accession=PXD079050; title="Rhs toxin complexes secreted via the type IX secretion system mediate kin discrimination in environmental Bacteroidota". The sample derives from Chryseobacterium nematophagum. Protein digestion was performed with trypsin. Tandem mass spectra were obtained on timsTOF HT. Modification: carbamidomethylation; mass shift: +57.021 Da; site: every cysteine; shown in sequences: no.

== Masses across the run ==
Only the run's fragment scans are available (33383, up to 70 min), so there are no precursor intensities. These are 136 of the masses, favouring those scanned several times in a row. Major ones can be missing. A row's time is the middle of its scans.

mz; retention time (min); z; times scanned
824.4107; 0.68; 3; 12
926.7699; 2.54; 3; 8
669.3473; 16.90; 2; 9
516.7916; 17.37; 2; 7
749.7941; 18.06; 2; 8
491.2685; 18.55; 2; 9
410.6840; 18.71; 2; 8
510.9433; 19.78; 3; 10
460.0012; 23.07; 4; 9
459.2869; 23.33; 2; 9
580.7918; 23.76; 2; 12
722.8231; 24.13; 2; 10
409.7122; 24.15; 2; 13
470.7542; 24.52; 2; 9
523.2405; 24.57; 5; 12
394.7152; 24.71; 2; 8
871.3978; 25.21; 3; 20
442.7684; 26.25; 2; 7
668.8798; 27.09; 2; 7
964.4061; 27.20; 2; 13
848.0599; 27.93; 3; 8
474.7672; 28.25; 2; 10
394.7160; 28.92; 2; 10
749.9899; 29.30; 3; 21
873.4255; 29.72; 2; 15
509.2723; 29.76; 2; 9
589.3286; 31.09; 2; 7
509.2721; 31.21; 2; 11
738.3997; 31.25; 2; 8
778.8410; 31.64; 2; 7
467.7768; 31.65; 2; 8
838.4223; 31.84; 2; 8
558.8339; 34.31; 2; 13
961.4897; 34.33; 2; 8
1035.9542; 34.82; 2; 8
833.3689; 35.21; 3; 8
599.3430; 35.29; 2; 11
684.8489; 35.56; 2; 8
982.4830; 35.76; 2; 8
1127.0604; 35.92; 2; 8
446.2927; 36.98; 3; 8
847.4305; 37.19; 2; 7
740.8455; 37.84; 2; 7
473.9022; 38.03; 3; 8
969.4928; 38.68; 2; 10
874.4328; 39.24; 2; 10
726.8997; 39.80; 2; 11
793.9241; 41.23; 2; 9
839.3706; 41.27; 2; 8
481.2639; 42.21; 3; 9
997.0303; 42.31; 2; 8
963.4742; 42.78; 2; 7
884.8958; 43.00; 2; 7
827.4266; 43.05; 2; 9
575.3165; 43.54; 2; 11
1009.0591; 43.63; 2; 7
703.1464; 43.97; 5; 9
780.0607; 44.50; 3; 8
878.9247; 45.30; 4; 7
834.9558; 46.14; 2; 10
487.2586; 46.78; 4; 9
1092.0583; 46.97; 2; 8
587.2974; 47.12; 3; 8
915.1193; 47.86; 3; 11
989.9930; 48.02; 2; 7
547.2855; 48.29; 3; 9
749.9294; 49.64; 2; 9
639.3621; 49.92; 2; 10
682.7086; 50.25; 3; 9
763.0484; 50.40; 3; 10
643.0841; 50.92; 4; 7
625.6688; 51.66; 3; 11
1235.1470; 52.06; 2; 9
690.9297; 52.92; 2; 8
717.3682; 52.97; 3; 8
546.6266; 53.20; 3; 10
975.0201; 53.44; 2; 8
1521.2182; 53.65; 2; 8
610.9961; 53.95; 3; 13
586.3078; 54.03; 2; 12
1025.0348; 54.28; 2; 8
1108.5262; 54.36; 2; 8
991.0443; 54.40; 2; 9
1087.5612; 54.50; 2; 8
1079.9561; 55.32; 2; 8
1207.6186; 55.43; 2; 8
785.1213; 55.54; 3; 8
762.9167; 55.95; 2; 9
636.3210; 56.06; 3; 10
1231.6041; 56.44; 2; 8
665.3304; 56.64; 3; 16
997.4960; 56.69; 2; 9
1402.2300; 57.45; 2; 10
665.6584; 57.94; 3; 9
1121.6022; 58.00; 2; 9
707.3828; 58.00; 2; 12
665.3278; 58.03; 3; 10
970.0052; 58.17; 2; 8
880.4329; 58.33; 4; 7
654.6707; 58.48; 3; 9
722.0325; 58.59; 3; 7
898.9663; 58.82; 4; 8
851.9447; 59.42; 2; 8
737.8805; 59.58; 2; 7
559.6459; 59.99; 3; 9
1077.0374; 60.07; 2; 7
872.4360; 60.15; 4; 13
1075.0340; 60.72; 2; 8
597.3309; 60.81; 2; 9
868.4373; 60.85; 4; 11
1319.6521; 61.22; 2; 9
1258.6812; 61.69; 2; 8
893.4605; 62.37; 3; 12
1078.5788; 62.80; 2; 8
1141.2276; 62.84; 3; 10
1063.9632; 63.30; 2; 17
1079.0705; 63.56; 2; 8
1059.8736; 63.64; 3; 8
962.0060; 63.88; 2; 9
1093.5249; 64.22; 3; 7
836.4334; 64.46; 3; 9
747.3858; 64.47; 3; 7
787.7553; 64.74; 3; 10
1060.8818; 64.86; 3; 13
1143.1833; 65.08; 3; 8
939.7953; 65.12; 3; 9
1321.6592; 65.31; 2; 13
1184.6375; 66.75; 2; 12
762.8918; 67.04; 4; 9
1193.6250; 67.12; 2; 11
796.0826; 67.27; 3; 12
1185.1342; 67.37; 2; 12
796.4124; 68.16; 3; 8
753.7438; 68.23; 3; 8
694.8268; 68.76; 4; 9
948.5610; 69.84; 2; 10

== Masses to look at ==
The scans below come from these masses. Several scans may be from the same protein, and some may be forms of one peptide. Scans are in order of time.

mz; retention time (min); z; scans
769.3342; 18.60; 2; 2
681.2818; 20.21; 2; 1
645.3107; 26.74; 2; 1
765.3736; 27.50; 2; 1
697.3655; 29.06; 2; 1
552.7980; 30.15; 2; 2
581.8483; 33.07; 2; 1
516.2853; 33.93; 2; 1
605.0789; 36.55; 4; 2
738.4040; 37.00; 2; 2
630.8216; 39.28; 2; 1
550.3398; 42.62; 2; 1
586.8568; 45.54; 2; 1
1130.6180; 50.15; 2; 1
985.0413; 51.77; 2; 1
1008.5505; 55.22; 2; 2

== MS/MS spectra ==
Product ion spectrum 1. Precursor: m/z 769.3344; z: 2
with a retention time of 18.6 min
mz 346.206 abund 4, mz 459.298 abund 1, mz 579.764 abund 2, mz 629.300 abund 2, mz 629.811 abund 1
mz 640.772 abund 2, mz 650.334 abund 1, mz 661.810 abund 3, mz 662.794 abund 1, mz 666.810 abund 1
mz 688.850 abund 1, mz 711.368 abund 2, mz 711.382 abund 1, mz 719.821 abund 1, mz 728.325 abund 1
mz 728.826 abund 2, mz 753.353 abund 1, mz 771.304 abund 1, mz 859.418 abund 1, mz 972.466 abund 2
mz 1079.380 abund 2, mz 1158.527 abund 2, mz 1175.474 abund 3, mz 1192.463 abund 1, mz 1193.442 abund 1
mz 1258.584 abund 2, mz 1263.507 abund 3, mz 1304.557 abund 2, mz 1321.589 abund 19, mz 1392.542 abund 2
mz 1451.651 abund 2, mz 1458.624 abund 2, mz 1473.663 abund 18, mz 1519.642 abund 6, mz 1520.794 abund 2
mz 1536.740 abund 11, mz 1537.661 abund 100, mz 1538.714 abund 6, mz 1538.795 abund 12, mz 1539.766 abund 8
Match: SEYGENM[+15.9949]HDIAQK
Reliability: very high
Protein: LysM peptidoglycan-binding domain-containing protein (D1632_07325, A0A3M7LBL0)
Annotation: y3 (346.206) | y4 (459.298) | y6 (711.382) | y8 (972.466) | y10 (1158.527) | y10++ (579.764) | y11 (1321.589) | b9 (1079.380) | b10 (1192.463) | b11 (1263.507) | y11-NH3 (1304.557) | prec (1537.661)

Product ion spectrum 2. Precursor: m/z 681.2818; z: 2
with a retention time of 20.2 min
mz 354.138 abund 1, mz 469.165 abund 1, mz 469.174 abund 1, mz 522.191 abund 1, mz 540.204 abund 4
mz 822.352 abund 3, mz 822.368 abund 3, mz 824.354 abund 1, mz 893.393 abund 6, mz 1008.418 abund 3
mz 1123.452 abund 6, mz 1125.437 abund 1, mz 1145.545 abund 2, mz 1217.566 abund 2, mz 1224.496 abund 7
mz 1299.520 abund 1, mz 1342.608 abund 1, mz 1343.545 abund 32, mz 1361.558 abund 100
Match: HTDDAPNECFR
Reliability: very high
Protein: LysM peptidoglycan-binding domain-containing protein (D1632_07325, A0A3M7LBL0)
Annotation: y6 (822.352) | y7 (893.393) | y8 (1008.418) | y9 (1123.452) | y10 (1224.496) | b3 (354.138) | b4 (469.165) | b5 (540.204) | b5-H2O (522.191) | prec (1361.558)

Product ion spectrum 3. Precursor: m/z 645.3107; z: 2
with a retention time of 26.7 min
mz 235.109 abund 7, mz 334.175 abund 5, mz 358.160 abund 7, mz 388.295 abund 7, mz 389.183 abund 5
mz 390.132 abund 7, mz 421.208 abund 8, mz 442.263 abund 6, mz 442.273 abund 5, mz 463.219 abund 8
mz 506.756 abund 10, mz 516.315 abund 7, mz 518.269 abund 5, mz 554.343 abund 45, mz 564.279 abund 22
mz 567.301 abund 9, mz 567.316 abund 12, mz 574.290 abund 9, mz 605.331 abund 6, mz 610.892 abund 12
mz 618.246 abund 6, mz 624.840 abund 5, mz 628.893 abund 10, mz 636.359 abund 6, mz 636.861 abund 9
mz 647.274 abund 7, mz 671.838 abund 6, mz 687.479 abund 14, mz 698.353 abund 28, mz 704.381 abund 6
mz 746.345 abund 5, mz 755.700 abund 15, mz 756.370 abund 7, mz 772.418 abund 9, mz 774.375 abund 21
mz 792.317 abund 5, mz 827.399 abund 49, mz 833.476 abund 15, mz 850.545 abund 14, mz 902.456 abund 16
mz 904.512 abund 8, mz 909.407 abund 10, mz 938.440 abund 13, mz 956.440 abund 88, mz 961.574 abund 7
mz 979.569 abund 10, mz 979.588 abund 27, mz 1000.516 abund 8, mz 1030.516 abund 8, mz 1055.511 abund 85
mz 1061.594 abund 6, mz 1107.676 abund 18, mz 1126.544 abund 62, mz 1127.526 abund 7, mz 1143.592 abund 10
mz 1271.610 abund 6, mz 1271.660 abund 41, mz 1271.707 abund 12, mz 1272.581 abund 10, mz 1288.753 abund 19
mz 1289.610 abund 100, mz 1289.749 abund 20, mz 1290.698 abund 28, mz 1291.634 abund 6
Match: YAVEEMEKYK
Reliability: very high
Protein: LysM peptidoglycan-binding domain-containing protein (D1632_07325, A0A3M7LBL0)
Annotation: y4 (567.316) | y5 (698.353) | y6 (827.399) | y7 (956.440) | y8 (1055.511) | y9 (1126.544) | b2 (235.109) | b3 (334.175) | b4 (463.219) | y7-H2O (938.440) | prec (1289.610) | internal-VEE (358.160) | internal-MEK (389.183) | internal-EEM (390.132) | internal-EKY (421.208)

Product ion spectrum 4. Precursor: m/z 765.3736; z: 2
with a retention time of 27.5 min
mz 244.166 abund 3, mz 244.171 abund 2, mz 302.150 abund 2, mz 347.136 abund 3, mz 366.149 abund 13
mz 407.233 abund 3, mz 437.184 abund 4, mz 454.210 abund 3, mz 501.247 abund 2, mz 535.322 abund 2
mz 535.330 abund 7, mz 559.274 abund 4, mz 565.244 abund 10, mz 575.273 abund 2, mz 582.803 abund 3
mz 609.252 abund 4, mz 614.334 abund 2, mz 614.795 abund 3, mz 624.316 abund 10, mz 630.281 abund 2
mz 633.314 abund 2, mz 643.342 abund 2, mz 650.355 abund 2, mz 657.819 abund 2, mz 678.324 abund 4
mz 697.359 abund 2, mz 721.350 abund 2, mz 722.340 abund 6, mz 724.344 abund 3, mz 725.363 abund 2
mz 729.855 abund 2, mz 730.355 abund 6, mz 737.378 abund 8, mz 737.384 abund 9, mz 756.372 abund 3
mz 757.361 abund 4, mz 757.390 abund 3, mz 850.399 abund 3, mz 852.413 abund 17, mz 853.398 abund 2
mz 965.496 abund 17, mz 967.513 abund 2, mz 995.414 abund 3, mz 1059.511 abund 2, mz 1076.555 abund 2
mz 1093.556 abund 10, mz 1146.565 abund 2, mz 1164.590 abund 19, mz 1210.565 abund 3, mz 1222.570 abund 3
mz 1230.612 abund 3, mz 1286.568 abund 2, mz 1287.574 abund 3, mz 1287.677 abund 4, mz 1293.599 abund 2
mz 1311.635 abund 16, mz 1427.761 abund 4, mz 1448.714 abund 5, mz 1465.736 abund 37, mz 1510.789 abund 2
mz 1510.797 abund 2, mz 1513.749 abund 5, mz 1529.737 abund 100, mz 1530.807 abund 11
Match: AFM[+15.9949]AQLDSDKYPK
Reliability: very high
Protein: LysM peptidoglycan-binding domain-containing protein (D1632_07325, A0A3M7LBL0)
Annotation: y2 (244.166) | y3 (407.233) | y4 (535.322) | y5 (650.355) | y6 (737.384) | y7 (852.413) | y8 (965.496) | y9 (1093.556) | y10 (1164.590) | y10++ (582.803) | y11 (1311.635) | y12++ (729.855) | b3 (366.149) | b4 (437.184) | b5 (565.244) | b6 (678.324) | b9 (995.414) | b11 (1286.568) | y5-NH3 (633.314) | y10-H2O (1146.565) | y11-H2O (1293.599) | y12-NH3++ (721.350) | b3-CH4SO (302.150) | b5-CH4SO (501.247) | b6-CH4SO (614.334) | b10-CH4SO (1059.511) | b11-CH4SO (1222.570) | prec-H2O++ (756.372) | prec (1529.737) | b11 isotope (1287.574)

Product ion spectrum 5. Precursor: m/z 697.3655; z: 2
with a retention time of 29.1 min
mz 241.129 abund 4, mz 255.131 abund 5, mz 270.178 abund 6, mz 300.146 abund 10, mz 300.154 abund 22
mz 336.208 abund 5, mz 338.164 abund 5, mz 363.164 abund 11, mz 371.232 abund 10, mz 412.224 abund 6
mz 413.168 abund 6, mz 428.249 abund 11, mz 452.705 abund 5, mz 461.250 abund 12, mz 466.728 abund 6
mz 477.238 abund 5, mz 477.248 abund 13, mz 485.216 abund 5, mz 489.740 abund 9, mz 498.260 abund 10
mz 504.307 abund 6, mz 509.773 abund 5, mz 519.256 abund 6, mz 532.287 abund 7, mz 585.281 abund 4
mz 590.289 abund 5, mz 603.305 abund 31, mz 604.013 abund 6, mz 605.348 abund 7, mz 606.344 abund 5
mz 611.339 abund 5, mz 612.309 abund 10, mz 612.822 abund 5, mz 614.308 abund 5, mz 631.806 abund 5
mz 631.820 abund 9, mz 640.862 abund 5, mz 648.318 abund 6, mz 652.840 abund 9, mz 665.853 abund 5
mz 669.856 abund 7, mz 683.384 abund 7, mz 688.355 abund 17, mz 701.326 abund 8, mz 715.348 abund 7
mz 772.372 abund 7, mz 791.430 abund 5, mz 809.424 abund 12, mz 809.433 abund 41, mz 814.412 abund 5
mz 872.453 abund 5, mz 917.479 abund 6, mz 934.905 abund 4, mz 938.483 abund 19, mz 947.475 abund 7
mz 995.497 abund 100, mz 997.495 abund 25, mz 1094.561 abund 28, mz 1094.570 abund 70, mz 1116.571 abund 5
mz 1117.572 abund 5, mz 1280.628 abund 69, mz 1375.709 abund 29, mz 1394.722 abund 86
Match: LGEVGEGFKQAMK
Reliability: very high
Protein: Cyclohex-1-ene-1-carbonyl-CoA dehydrogenase (D1631_10845, A0A3M7TFW5)
Annotation: y4 (477.248) | y5 (605.348) | y7 (809.433) | y8 (938.483) | y9 (995.497) | y9++ (498.260) | y10 (1094.570) | y11++ (612.309) | y12 (1280.628) | b3 (300.154) | b6 (585.281) | b9 (917.479) | b11 (1116.571) | y9-NH3++ (489.740) | y11-H2O++ (603.305) | y12-H2O++ (631.820) | prec-H2O++ (688.355) | internal-GFKQ (461.250) | b11 isotope (1117.572)

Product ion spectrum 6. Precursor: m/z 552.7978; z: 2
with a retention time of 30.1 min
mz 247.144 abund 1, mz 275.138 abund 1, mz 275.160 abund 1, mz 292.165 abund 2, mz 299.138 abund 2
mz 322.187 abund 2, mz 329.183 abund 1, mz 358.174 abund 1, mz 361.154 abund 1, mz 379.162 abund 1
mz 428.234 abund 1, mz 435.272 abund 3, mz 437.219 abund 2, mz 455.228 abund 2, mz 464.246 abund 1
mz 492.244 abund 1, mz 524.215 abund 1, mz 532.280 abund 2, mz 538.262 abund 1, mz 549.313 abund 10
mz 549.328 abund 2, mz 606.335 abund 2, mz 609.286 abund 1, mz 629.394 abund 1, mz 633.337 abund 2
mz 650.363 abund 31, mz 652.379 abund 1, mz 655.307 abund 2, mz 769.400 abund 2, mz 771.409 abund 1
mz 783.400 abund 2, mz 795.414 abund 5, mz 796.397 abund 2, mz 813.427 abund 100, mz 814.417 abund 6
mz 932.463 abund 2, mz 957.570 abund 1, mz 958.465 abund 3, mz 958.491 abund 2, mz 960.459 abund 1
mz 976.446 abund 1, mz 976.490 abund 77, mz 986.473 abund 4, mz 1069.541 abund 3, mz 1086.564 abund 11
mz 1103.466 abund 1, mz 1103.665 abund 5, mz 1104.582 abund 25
Match: KYYTNLFR
Reliability: very high
Protein: LysM peptidoglycan-binding domain-containing protein (D1632_07325, A0A3M7LBL0)
Annotation: y2 (322.187) | y3 (435.272) | y4 (549.313) | y4++ (275.160) | y5 (650.363) | y6 (813.427) | y7 (976.490) | b2 (292.165) | b3 (455.228) | b6 (783.400) | y4-NH3 (532.280) | y5-NH3 (633.337) | y6-H2O (795.414) | y6-NH3 (796.397) | y7-H2O (958.465) | b2-NH3 (275.138) | b3-H2O (437.219) | b4-H2O (538.262) | prec (1104.582) | internal-TNL (329.183) | internal-YTN-H2O (361.154) | internal-YTN (379.162) | internal-YTNL (492.244)

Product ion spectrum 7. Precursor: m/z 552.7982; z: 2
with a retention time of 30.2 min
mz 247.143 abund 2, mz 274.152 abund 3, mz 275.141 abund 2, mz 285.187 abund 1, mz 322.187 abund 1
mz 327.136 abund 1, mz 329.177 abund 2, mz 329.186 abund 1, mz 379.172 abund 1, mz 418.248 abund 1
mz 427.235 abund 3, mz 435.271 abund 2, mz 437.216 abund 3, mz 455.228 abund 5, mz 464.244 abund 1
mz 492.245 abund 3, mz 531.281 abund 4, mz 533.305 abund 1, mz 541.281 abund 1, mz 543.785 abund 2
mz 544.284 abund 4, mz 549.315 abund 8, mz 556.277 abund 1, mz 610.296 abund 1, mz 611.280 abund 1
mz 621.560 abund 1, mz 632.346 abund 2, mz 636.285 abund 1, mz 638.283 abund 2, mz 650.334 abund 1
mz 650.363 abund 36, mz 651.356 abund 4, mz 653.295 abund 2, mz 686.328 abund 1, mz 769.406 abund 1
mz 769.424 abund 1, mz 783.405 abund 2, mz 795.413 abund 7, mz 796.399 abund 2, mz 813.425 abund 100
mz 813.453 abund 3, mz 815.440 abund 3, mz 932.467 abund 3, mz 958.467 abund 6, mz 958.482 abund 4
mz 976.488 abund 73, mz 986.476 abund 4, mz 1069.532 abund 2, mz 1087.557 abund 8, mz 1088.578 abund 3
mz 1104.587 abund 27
Same precursor as scan 6 and at about the same time. Shared peaks include that scan's b3, b6, y2, y3, y4, y5, y6 and y7.
Match: KYYTNLFR
Reliability: very high
Protein: LysM peptidoglycan-binding domain-containing protein (D1632_07325, A0A3M7LBL0)
Annotation: y2 (322.187) | y3 (435.271) | y4 (549.315) | y5 (650.363) | y6 (813.425) | y7 (976.488) | b3 (455.228) | b4 (556.277) | b6 (783.405) | y3-NH3 (418.248) | y5-H2O (632.346) | y6-H2O (795.413) | y6-NH3 (796.399) | y7-H2O (958.482) | b2-H2O (274.152) | b2-NH3 (275.141) | b3-H2O (437.216) | b5-NH3 (653.295) | a3 (427.235) | prec-H2O++ (543.785) | prec-NH3++ (544.284) | prec (1104.587) | internal-YY (327.136) | internal-YTNL (492.245)

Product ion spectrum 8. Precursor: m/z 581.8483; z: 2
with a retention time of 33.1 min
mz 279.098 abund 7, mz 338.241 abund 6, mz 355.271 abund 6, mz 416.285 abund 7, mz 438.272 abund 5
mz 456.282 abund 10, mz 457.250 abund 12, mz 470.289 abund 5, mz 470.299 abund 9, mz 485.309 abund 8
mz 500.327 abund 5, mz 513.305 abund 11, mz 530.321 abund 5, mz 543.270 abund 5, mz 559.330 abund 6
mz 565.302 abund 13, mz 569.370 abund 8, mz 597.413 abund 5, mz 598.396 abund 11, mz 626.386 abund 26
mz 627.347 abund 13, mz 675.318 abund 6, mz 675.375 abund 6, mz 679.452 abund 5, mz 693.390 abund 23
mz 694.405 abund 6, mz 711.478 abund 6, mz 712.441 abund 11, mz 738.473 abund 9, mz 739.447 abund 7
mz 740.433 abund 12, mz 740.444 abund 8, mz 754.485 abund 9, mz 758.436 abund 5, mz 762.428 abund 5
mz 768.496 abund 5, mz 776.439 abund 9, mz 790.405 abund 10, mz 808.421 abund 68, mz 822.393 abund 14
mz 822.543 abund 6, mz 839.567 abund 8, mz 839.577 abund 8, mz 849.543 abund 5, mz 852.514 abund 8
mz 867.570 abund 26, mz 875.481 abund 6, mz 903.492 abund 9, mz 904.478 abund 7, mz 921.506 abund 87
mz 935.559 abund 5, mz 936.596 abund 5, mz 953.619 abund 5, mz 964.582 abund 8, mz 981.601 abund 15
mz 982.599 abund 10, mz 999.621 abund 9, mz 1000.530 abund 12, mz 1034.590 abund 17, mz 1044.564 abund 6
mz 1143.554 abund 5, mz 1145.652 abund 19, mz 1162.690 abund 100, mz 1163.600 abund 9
Match: unassigned

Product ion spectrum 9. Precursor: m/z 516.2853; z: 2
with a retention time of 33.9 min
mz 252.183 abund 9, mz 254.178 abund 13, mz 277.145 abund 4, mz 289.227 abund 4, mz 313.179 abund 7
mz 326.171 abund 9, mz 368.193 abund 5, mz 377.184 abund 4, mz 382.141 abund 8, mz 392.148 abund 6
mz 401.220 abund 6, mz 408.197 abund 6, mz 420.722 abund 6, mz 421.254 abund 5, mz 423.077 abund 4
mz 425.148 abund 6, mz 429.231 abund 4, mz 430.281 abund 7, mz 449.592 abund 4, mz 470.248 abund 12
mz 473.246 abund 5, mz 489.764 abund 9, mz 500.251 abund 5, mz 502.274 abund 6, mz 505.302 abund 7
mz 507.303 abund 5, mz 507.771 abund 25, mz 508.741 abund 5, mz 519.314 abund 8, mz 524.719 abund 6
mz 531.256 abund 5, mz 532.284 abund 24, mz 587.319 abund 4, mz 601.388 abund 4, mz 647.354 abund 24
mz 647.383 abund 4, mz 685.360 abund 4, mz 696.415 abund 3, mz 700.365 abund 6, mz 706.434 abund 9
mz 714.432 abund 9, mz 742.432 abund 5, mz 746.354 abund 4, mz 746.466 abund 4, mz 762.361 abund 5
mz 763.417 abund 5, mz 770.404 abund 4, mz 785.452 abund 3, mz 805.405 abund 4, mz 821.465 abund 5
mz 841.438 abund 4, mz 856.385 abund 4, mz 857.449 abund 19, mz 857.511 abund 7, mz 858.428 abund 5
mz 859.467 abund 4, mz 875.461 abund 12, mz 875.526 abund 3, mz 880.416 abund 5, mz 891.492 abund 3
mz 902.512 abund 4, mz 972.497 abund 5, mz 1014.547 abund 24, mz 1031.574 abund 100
Match: RLDFPLDR
Reliability: high
Protein: Thiamine diphosphokinase (D1632_06845, A0A3M7LF83)
Annotation: y5 (647.354) | y7 (875.461) | b4 (532.284) | b6 (742.432) | b7 (857.449) | b7++ (429.231) | y7-NH3 (858.428) | b2-H2O (252.183) | b3-NH3 (368.193) | b7-NH3++ (420.722) | a6 (714.432) | prec-NH3++ (507.771) | internal-PLD (326.171)

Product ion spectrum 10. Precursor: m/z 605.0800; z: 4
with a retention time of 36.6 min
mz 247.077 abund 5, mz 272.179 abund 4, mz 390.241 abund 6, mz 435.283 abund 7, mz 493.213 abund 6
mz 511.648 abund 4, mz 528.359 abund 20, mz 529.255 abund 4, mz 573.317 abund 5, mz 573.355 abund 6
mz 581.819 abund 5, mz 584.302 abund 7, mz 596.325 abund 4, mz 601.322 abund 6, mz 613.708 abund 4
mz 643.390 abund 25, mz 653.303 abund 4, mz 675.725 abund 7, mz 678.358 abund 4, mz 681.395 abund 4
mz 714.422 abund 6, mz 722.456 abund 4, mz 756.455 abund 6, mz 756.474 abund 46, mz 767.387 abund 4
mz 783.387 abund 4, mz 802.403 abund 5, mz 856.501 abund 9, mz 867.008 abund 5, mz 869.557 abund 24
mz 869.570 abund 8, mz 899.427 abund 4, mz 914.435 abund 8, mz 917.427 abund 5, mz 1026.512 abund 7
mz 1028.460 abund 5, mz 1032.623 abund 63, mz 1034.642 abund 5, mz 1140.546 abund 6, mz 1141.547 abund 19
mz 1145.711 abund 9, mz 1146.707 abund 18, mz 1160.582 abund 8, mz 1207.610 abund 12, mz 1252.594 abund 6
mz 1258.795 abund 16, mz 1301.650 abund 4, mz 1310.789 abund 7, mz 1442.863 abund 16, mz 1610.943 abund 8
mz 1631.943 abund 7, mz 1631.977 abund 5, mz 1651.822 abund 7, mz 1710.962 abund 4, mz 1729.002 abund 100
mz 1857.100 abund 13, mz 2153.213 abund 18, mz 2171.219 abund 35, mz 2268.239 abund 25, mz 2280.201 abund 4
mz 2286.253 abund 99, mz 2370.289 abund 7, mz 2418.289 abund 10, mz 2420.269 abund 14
Match: MDEGQKPSTGQLIYLIDKKPR
Reliability: very high
Protein: LysM peptidoglycan-binding domain-containing protein (D1632_07325, A0A3M7LBL0)
Annotation: y4 (528.359) | y5 (643.390) | y6 (756.474) | y7 (869.557) | y7++ (435.283) | y8 (1032.623) | y9 (1145.711) | y9++ (573.355) | y10 (1258.795) | y14 (1631.943) | y15 (1729.002) | y16 (1857.100) | y18+++ (681.395) | y19 (2171.219) | y20 (2286.253) | b2 (247.077) | y15-NH3++ (856.501) | y19-H2O (2153.213) | y20-H2O (2268.239) | internal-LIY (390.241) | internal-PSTGQL (584.302)

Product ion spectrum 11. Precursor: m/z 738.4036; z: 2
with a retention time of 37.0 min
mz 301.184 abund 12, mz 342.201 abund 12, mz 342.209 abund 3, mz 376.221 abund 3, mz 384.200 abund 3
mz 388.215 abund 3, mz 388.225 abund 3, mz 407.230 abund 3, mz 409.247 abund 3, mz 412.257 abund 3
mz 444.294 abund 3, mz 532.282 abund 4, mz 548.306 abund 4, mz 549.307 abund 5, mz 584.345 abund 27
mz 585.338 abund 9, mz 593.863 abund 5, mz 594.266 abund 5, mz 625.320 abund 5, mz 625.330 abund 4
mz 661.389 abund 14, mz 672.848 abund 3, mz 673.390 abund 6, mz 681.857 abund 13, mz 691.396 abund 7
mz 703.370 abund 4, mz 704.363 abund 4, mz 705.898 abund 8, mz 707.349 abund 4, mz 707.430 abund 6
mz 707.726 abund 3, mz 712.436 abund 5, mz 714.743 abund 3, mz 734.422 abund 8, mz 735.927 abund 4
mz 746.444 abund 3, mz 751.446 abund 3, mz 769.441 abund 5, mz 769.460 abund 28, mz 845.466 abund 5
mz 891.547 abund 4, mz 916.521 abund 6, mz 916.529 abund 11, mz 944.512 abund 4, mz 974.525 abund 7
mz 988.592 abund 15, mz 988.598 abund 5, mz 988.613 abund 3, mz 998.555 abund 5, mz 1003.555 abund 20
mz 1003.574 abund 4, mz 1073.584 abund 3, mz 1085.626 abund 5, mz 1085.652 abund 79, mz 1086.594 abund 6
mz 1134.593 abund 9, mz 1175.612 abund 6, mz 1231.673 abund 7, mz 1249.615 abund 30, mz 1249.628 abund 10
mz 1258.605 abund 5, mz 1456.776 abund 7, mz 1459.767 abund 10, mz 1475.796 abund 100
Match: no peptide assigned

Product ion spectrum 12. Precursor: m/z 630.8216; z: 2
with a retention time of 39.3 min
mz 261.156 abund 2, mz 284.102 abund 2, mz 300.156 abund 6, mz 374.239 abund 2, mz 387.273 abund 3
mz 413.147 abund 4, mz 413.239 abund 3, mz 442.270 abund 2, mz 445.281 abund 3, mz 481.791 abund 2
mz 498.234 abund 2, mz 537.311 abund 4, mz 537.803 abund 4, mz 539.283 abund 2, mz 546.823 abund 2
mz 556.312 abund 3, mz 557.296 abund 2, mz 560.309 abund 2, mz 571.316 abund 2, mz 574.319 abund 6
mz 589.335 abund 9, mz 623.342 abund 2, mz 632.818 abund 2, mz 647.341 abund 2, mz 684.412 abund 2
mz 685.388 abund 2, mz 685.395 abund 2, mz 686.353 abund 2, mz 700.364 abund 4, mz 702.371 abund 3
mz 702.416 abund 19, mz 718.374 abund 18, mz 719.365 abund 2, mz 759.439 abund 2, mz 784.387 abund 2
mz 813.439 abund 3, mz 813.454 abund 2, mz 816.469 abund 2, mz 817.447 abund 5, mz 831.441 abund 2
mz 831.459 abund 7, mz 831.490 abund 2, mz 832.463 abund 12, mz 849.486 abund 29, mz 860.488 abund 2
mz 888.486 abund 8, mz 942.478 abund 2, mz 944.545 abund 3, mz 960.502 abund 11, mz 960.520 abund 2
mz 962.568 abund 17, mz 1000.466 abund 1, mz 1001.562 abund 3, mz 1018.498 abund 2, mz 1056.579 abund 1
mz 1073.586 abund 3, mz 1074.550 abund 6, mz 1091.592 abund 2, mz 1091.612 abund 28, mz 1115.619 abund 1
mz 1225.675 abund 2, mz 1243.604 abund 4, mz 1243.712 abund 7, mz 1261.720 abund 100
Match: WNELESDVLR
Reliability: very high
Protein: LysM peptidoglycan-binding domain-containing protein (D1632_07325, A0A3M7LBL0)
Annotation: y3 (387.273) | y5 (589.335) | y6 (718.374) | y7 (831.459) | y8 (960.502) | y9 (1074.550) | y5-H2O (571.316) | y6-H2O (700.364) | y7-H2O (813.454) | b2-NH3 (284.102) | b3-NH3 (413.147)
Probably mixed in: GIELFKEALNK, charge 2, m/z 631.37; its peaks: y2 (261.156) | b3 (300.156) | y3 (374.239) | b4 (413.239) | y4 (445.281) | b5 (560.309) | y5 (574.319) | y6 (702.416) | b7 (817.447) | y7 (849.486) | b8 (888.486) | y8 (962.568) | y9 (1091.612) | b10 (1115.619)

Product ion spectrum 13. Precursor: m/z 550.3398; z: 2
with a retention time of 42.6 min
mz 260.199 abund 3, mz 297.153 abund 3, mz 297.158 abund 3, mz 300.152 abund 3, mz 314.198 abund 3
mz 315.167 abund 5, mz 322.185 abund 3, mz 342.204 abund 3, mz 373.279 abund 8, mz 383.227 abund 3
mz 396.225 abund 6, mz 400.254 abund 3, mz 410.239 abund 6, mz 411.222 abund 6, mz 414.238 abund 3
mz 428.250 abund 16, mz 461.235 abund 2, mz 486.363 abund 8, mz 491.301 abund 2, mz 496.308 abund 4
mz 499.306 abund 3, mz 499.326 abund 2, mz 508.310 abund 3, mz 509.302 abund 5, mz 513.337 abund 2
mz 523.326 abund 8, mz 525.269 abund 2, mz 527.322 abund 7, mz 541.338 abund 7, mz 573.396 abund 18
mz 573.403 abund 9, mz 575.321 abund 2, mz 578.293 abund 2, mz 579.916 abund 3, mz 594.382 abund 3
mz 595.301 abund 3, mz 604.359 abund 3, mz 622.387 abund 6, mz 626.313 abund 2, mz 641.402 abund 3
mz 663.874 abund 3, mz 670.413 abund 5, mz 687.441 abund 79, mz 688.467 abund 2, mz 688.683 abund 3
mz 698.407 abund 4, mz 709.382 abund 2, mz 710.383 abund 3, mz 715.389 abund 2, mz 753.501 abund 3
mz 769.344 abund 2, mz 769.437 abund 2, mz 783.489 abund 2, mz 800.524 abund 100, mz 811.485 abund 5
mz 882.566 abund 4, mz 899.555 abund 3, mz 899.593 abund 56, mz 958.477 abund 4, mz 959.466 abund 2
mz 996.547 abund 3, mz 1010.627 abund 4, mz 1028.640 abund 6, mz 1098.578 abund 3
Match: AEVLNSILIK
Reliability: very high
Protein: LysM peptidoglycan-binding domain-containing protein (D1632_07325, A0A3M7LBL0)
Annotation: y2 (260.199) | y3 (373.279) | y4 (486.363) | y5 (573.396) | y6 (687.441) | y7 (800.524) | y8 (899.593) | y9 (1028.640) | b3 (300.152) | y6-NH3 (670.413) | y7-NH3 (783.489) | y8-NH3 (882.566) | y9-H2O (1010.627) | b7-H2O (709.382) | b7-NH3 (710.383) | prec-H2O++ (541.338) | internal-LNS-H2O (297.158) | internal-LNS (315.167) | internal-EVL (342.204) | internal-VLNS (414.238) | internal-LNSI (428.250)

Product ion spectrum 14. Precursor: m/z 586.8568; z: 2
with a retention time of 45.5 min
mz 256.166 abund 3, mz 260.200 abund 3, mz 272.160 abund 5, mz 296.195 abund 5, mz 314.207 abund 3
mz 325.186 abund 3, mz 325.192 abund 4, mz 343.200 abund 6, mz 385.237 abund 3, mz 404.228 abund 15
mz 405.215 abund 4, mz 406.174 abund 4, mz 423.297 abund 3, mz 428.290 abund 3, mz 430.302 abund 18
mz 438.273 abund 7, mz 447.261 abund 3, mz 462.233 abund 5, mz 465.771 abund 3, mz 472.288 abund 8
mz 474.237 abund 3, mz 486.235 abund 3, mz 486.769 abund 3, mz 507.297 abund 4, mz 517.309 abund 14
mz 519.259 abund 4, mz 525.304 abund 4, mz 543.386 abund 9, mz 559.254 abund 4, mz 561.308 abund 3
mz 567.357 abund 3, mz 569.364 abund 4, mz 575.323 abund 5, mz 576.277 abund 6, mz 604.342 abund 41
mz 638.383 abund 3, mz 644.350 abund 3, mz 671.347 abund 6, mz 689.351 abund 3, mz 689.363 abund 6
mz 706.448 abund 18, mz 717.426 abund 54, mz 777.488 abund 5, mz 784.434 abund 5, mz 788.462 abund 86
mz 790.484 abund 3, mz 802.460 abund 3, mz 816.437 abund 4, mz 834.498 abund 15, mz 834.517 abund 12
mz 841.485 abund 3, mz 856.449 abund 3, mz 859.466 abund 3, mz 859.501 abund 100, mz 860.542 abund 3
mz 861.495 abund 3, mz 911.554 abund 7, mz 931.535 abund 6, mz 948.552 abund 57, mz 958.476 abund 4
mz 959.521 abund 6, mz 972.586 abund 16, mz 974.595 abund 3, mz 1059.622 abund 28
Match: ISIAALSLGTAR
Reliability: very high
Protein: Cyclohex-1-ene-1-carbonyl-CoA dehydrogenase (D1631_10845, A0A3M7TFW5)
Annotation: y4 (404.228) | y5 (517.309) | y6 (604.342) | y7 (717.426) | y8 (788.462) | y9 (859.501) | y10 (972.586) | y11 (1059.622) | b3 (314.207) | b6 (569.364) | y9-H2O (841.485) | b3-H2O (296.195) | b5-H2O (438.273) | b7-H2O (638.383) | internal-IAA (256.166) | internal-SIA (272.160) | internal-SIAA (343.200)

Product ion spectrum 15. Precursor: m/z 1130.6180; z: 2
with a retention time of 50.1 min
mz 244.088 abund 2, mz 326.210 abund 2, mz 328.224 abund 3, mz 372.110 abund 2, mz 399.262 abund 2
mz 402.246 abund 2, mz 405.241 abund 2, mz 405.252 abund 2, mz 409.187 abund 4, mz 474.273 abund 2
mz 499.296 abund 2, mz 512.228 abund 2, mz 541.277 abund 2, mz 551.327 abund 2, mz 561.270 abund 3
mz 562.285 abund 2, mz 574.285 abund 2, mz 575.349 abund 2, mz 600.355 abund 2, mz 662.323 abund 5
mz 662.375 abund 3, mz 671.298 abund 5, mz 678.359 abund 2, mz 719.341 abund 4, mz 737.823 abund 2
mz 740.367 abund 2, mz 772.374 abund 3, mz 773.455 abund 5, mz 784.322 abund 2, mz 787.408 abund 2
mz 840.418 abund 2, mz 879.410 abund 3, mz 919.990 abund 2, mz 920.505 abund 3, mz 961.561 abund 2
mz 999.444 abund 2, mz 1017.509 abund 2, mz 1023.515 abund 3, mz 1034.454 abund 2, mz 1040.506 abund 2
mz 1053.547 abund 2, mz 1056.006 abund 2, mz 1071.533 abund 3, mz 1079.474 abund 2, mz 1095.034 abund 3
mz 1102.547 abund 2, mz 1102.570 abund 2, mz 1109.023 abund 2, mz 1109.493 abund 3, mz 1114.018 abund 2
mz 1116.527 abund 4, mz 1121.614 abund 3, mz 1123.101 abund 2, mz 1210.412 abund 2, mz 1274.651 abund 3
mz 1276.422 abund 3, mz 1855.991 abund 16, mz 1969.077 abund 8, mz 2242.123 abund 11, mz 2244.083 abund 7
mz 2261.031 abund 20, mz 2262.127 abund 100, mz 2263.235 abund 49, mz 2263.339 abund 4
Match: YKIPASITLAQGLLETGGGQSR
Reliability: low
Protein: LysM peptidoglycan-binding domain-containing protein (D1632_07325, A0A3M7LBL0), if the peptide is right
Annotation: y6 (561.270) | y7 (662.323) | y19 (1855.991) | y20 (1969.077) | b3 (405.252) | b7 (773.455) | y19-NH3++ (919.990) | prec-H2O++ (1121.614)

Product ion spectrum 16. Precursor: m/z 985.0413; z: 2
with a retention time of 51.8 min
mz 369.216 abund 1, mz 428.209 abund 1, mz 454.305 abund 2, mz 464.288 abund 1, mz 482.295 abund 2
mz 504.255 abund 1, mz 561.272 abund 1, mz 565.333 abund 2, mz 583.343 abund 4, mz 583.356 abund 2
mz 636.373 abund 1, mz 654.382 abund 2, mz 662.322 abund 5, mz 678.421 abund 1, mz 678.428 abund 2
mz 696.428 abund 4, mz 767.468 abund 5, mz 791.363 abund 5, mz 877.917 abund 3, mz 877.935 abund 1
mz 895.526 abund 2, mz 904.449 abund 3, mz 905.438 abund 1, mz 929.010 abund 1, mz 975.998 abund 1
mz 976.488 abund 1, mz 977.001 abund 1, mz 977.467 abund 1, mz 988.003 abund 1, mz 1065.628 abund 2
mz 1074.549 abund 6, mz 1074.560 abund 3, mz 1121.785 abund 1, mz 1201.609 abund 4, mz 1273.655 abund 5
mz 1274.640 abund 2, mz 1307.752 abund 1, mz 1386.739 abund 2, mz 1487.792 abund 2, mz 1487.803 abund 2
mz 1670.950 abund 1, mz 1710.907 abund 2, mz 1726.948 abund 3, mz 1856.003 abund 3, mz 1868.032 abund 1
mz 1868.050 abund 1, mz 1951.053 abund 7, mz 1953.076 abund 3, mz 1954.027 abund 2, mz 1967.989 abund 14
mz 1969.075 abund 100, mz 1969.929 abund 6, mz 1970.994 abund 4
Match: IPASITLAQGLLETGGGQSR
Reliability: very high
Protein: LysM peptidoglycan-binding domain-containing protein (D1632_07325, A0A3M7LBL0)
Annotation: y5 (504.255) | y6 (561.272) | y7 (662.322) | y8 (791.363) | y9 (904.449) | y11 (1074.549) | y13 (1273.655) | y14 (1386.739) | y15 (1487.792) | y19 (1856.003) | b4 (369.216) | b5 (482.295) | b6 (583.343) | b7 (696.428) | b8 (767.468) | b9 (895.526) | b11 (1065.628) | b13 (1307.752) | b5-H2O (464.288) | b6-H2O (565.333) | b7-H2O (678.421) | a5 (454.305) | prec (1969.075)

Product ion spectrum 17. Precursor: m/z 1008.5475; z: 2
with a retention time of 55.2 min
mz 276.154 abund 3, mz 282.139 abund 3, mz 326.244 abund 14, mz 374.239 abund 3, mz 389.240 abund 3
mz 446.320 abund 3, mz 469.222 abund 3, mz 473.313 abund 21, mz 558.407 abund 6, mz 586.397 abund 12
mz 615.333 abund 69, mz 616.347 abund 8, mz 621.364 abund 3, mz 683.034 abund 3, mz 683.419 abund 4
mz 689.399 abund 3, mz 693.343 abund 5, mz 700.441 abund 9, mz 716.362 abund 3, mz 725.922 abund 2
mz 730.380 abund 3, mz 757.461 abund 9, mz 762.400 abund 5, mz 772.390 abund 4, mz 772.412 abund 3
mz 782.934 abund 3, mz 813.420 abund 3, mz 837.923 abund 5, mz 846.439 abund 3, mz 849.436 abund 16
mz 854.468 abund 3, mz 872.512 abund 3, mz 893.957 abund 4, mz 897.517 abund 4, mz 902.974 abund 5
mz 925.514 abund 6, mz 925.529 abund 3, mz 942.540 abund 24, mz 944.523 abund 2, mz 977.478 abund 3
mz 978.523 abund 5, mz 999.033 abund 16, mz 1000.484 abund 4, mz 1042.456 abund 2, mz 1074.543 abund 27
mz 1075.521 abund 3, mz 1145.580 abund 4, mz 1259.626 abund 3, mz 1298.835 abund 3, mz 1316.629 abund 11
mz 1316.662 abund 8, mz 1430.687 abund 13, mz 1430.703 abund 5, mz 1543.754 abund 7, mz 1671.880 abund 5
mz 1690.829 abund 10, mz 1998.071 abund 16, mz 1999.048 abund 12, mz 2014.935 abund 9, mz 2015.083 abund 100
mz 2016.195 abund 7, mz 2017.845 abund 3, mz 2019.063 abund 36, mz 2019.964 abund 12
Match: VLLFINGNAPQSFPELEK
Reliability: very high
Protein: Thiamine diphosphokinase (D1632_06845, A0A3M7LF83)
Annotation: y2 (276.154) | y3 (389.240) | y5 (615.333) | y6 (762.400) | y7 (849.436) | y8 (977.478) | y9 (1074.543) | y10 (1145.580) | y11 (1259.626) | y12 (1316.662) | y13 (1430.687) | y14 (1543.754) | y14++ (772.390) | y15 (1690.829) | b3 (326.244) | b4 (473.313) | b5 (586.397) | b6 (700.441) | b7 (757.461) | b9 (942.540) | y16-NH3++ (893.957) | b6-NH3 (683.419) | b8-NH3 (854.468) | b9-NH3 (925.514)

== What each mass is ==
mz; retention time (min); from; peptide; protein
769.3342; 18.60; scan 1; SEYGENM[+15.9949]HDIAQK; LysM peptidoglycan-binding domain-containing protein (A0A3M7LBL0)
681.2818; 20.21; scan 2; HTDDAPNECFR; LysM peptidoglycan-binding domain-containing protein (A0A3M7LBL0)
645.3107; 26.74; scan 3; YAVEEMEKYK; LysM peptidoglycan-binding domain-containing protein (A0A3M7LBL0)
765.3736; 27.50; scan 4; AFM[+15.9949]AQLDSDKYPK; LysM peptidoglycan-binding domain-containing protein (A0A3M7LBL0)
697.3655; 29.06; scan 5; LGEVGEGFKQAMK; Cyclohex-1-ene-1-carbonyl-CoA dehydrogenase (A0A3M7TFW5)
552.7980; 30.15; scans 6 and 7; KYYTNLFR; LysM peptidoglycan-binding domain-containing protein (A0A3M7LBL0)
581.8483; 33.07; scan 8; unknown; -
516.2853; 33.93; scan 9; RLDFPLDR; Thiamine diphosphokinase (A0A3M7LF83)
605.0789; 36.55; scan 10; MDEGQKPSTGQLIYLIDKKPR; LysM peptidoglycan-binding domain-containing protein (A0A3M7LBL0)
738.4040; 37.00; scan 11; unknown; -
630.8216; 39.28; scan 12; WNELESDVLR; LysM peptidoglycan-binding domain-containing protein (A0A3M7LBL0)
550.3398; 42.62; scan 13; AEVLNSILIK; LysM peptidoglycan-binding domain-containing protein (A0A3M7LBL0)
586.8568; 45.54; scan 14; ISIAALSLGTAR; Cyclohex-1-ene-1-carbonyl-CoA dehydrogenase (A0A3M7TFW5)
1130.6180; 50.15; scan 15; YKIPASITLAQGLLETGGGQSR (uncertain); LysM peptidoglycan-binding domain-containing protein (A0A3M7LBL0), if the peptide is right
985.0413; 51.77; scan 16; IPASITLAQGLLETGGGQSR; LysM peptidoglycan-binding domain-containing protein (A0A3M7LBL0)
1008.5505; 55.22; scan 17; VLLFINGNAPQSFPELEK; Thiamine diphosphokinase (A0A3M7LF83)

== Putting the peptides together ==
- Scans 1, 2, 3, 4, 6, 7, 10, 12, 13 and 16: 9 peptides of LysM peptidoglycan-binding domain-containing protein (D1632_07325, A0A3M7LBL0). These scans cover residues 34-63, 87-97, 117-124, 188-200, 230-239, 274-283, 304-316 and 330-350 of its 351 residues. Scan 15 may belong here too.
- Scans 5 and 14: 2 peptides of Cyclohex-1-ene-1-carbonyl-CoA dehydrogenase (D1631_10845, A0A3M7TFW5). These scans cover residues 225-237 and 244-255 of its 379 residues.
- Scans 9 and 17: 2 peptides of Thiamine diphosphokinase (D1632_06845, A0A3M7LF83). These scans cover residues 5-22 and 38-45 of its 209 residues.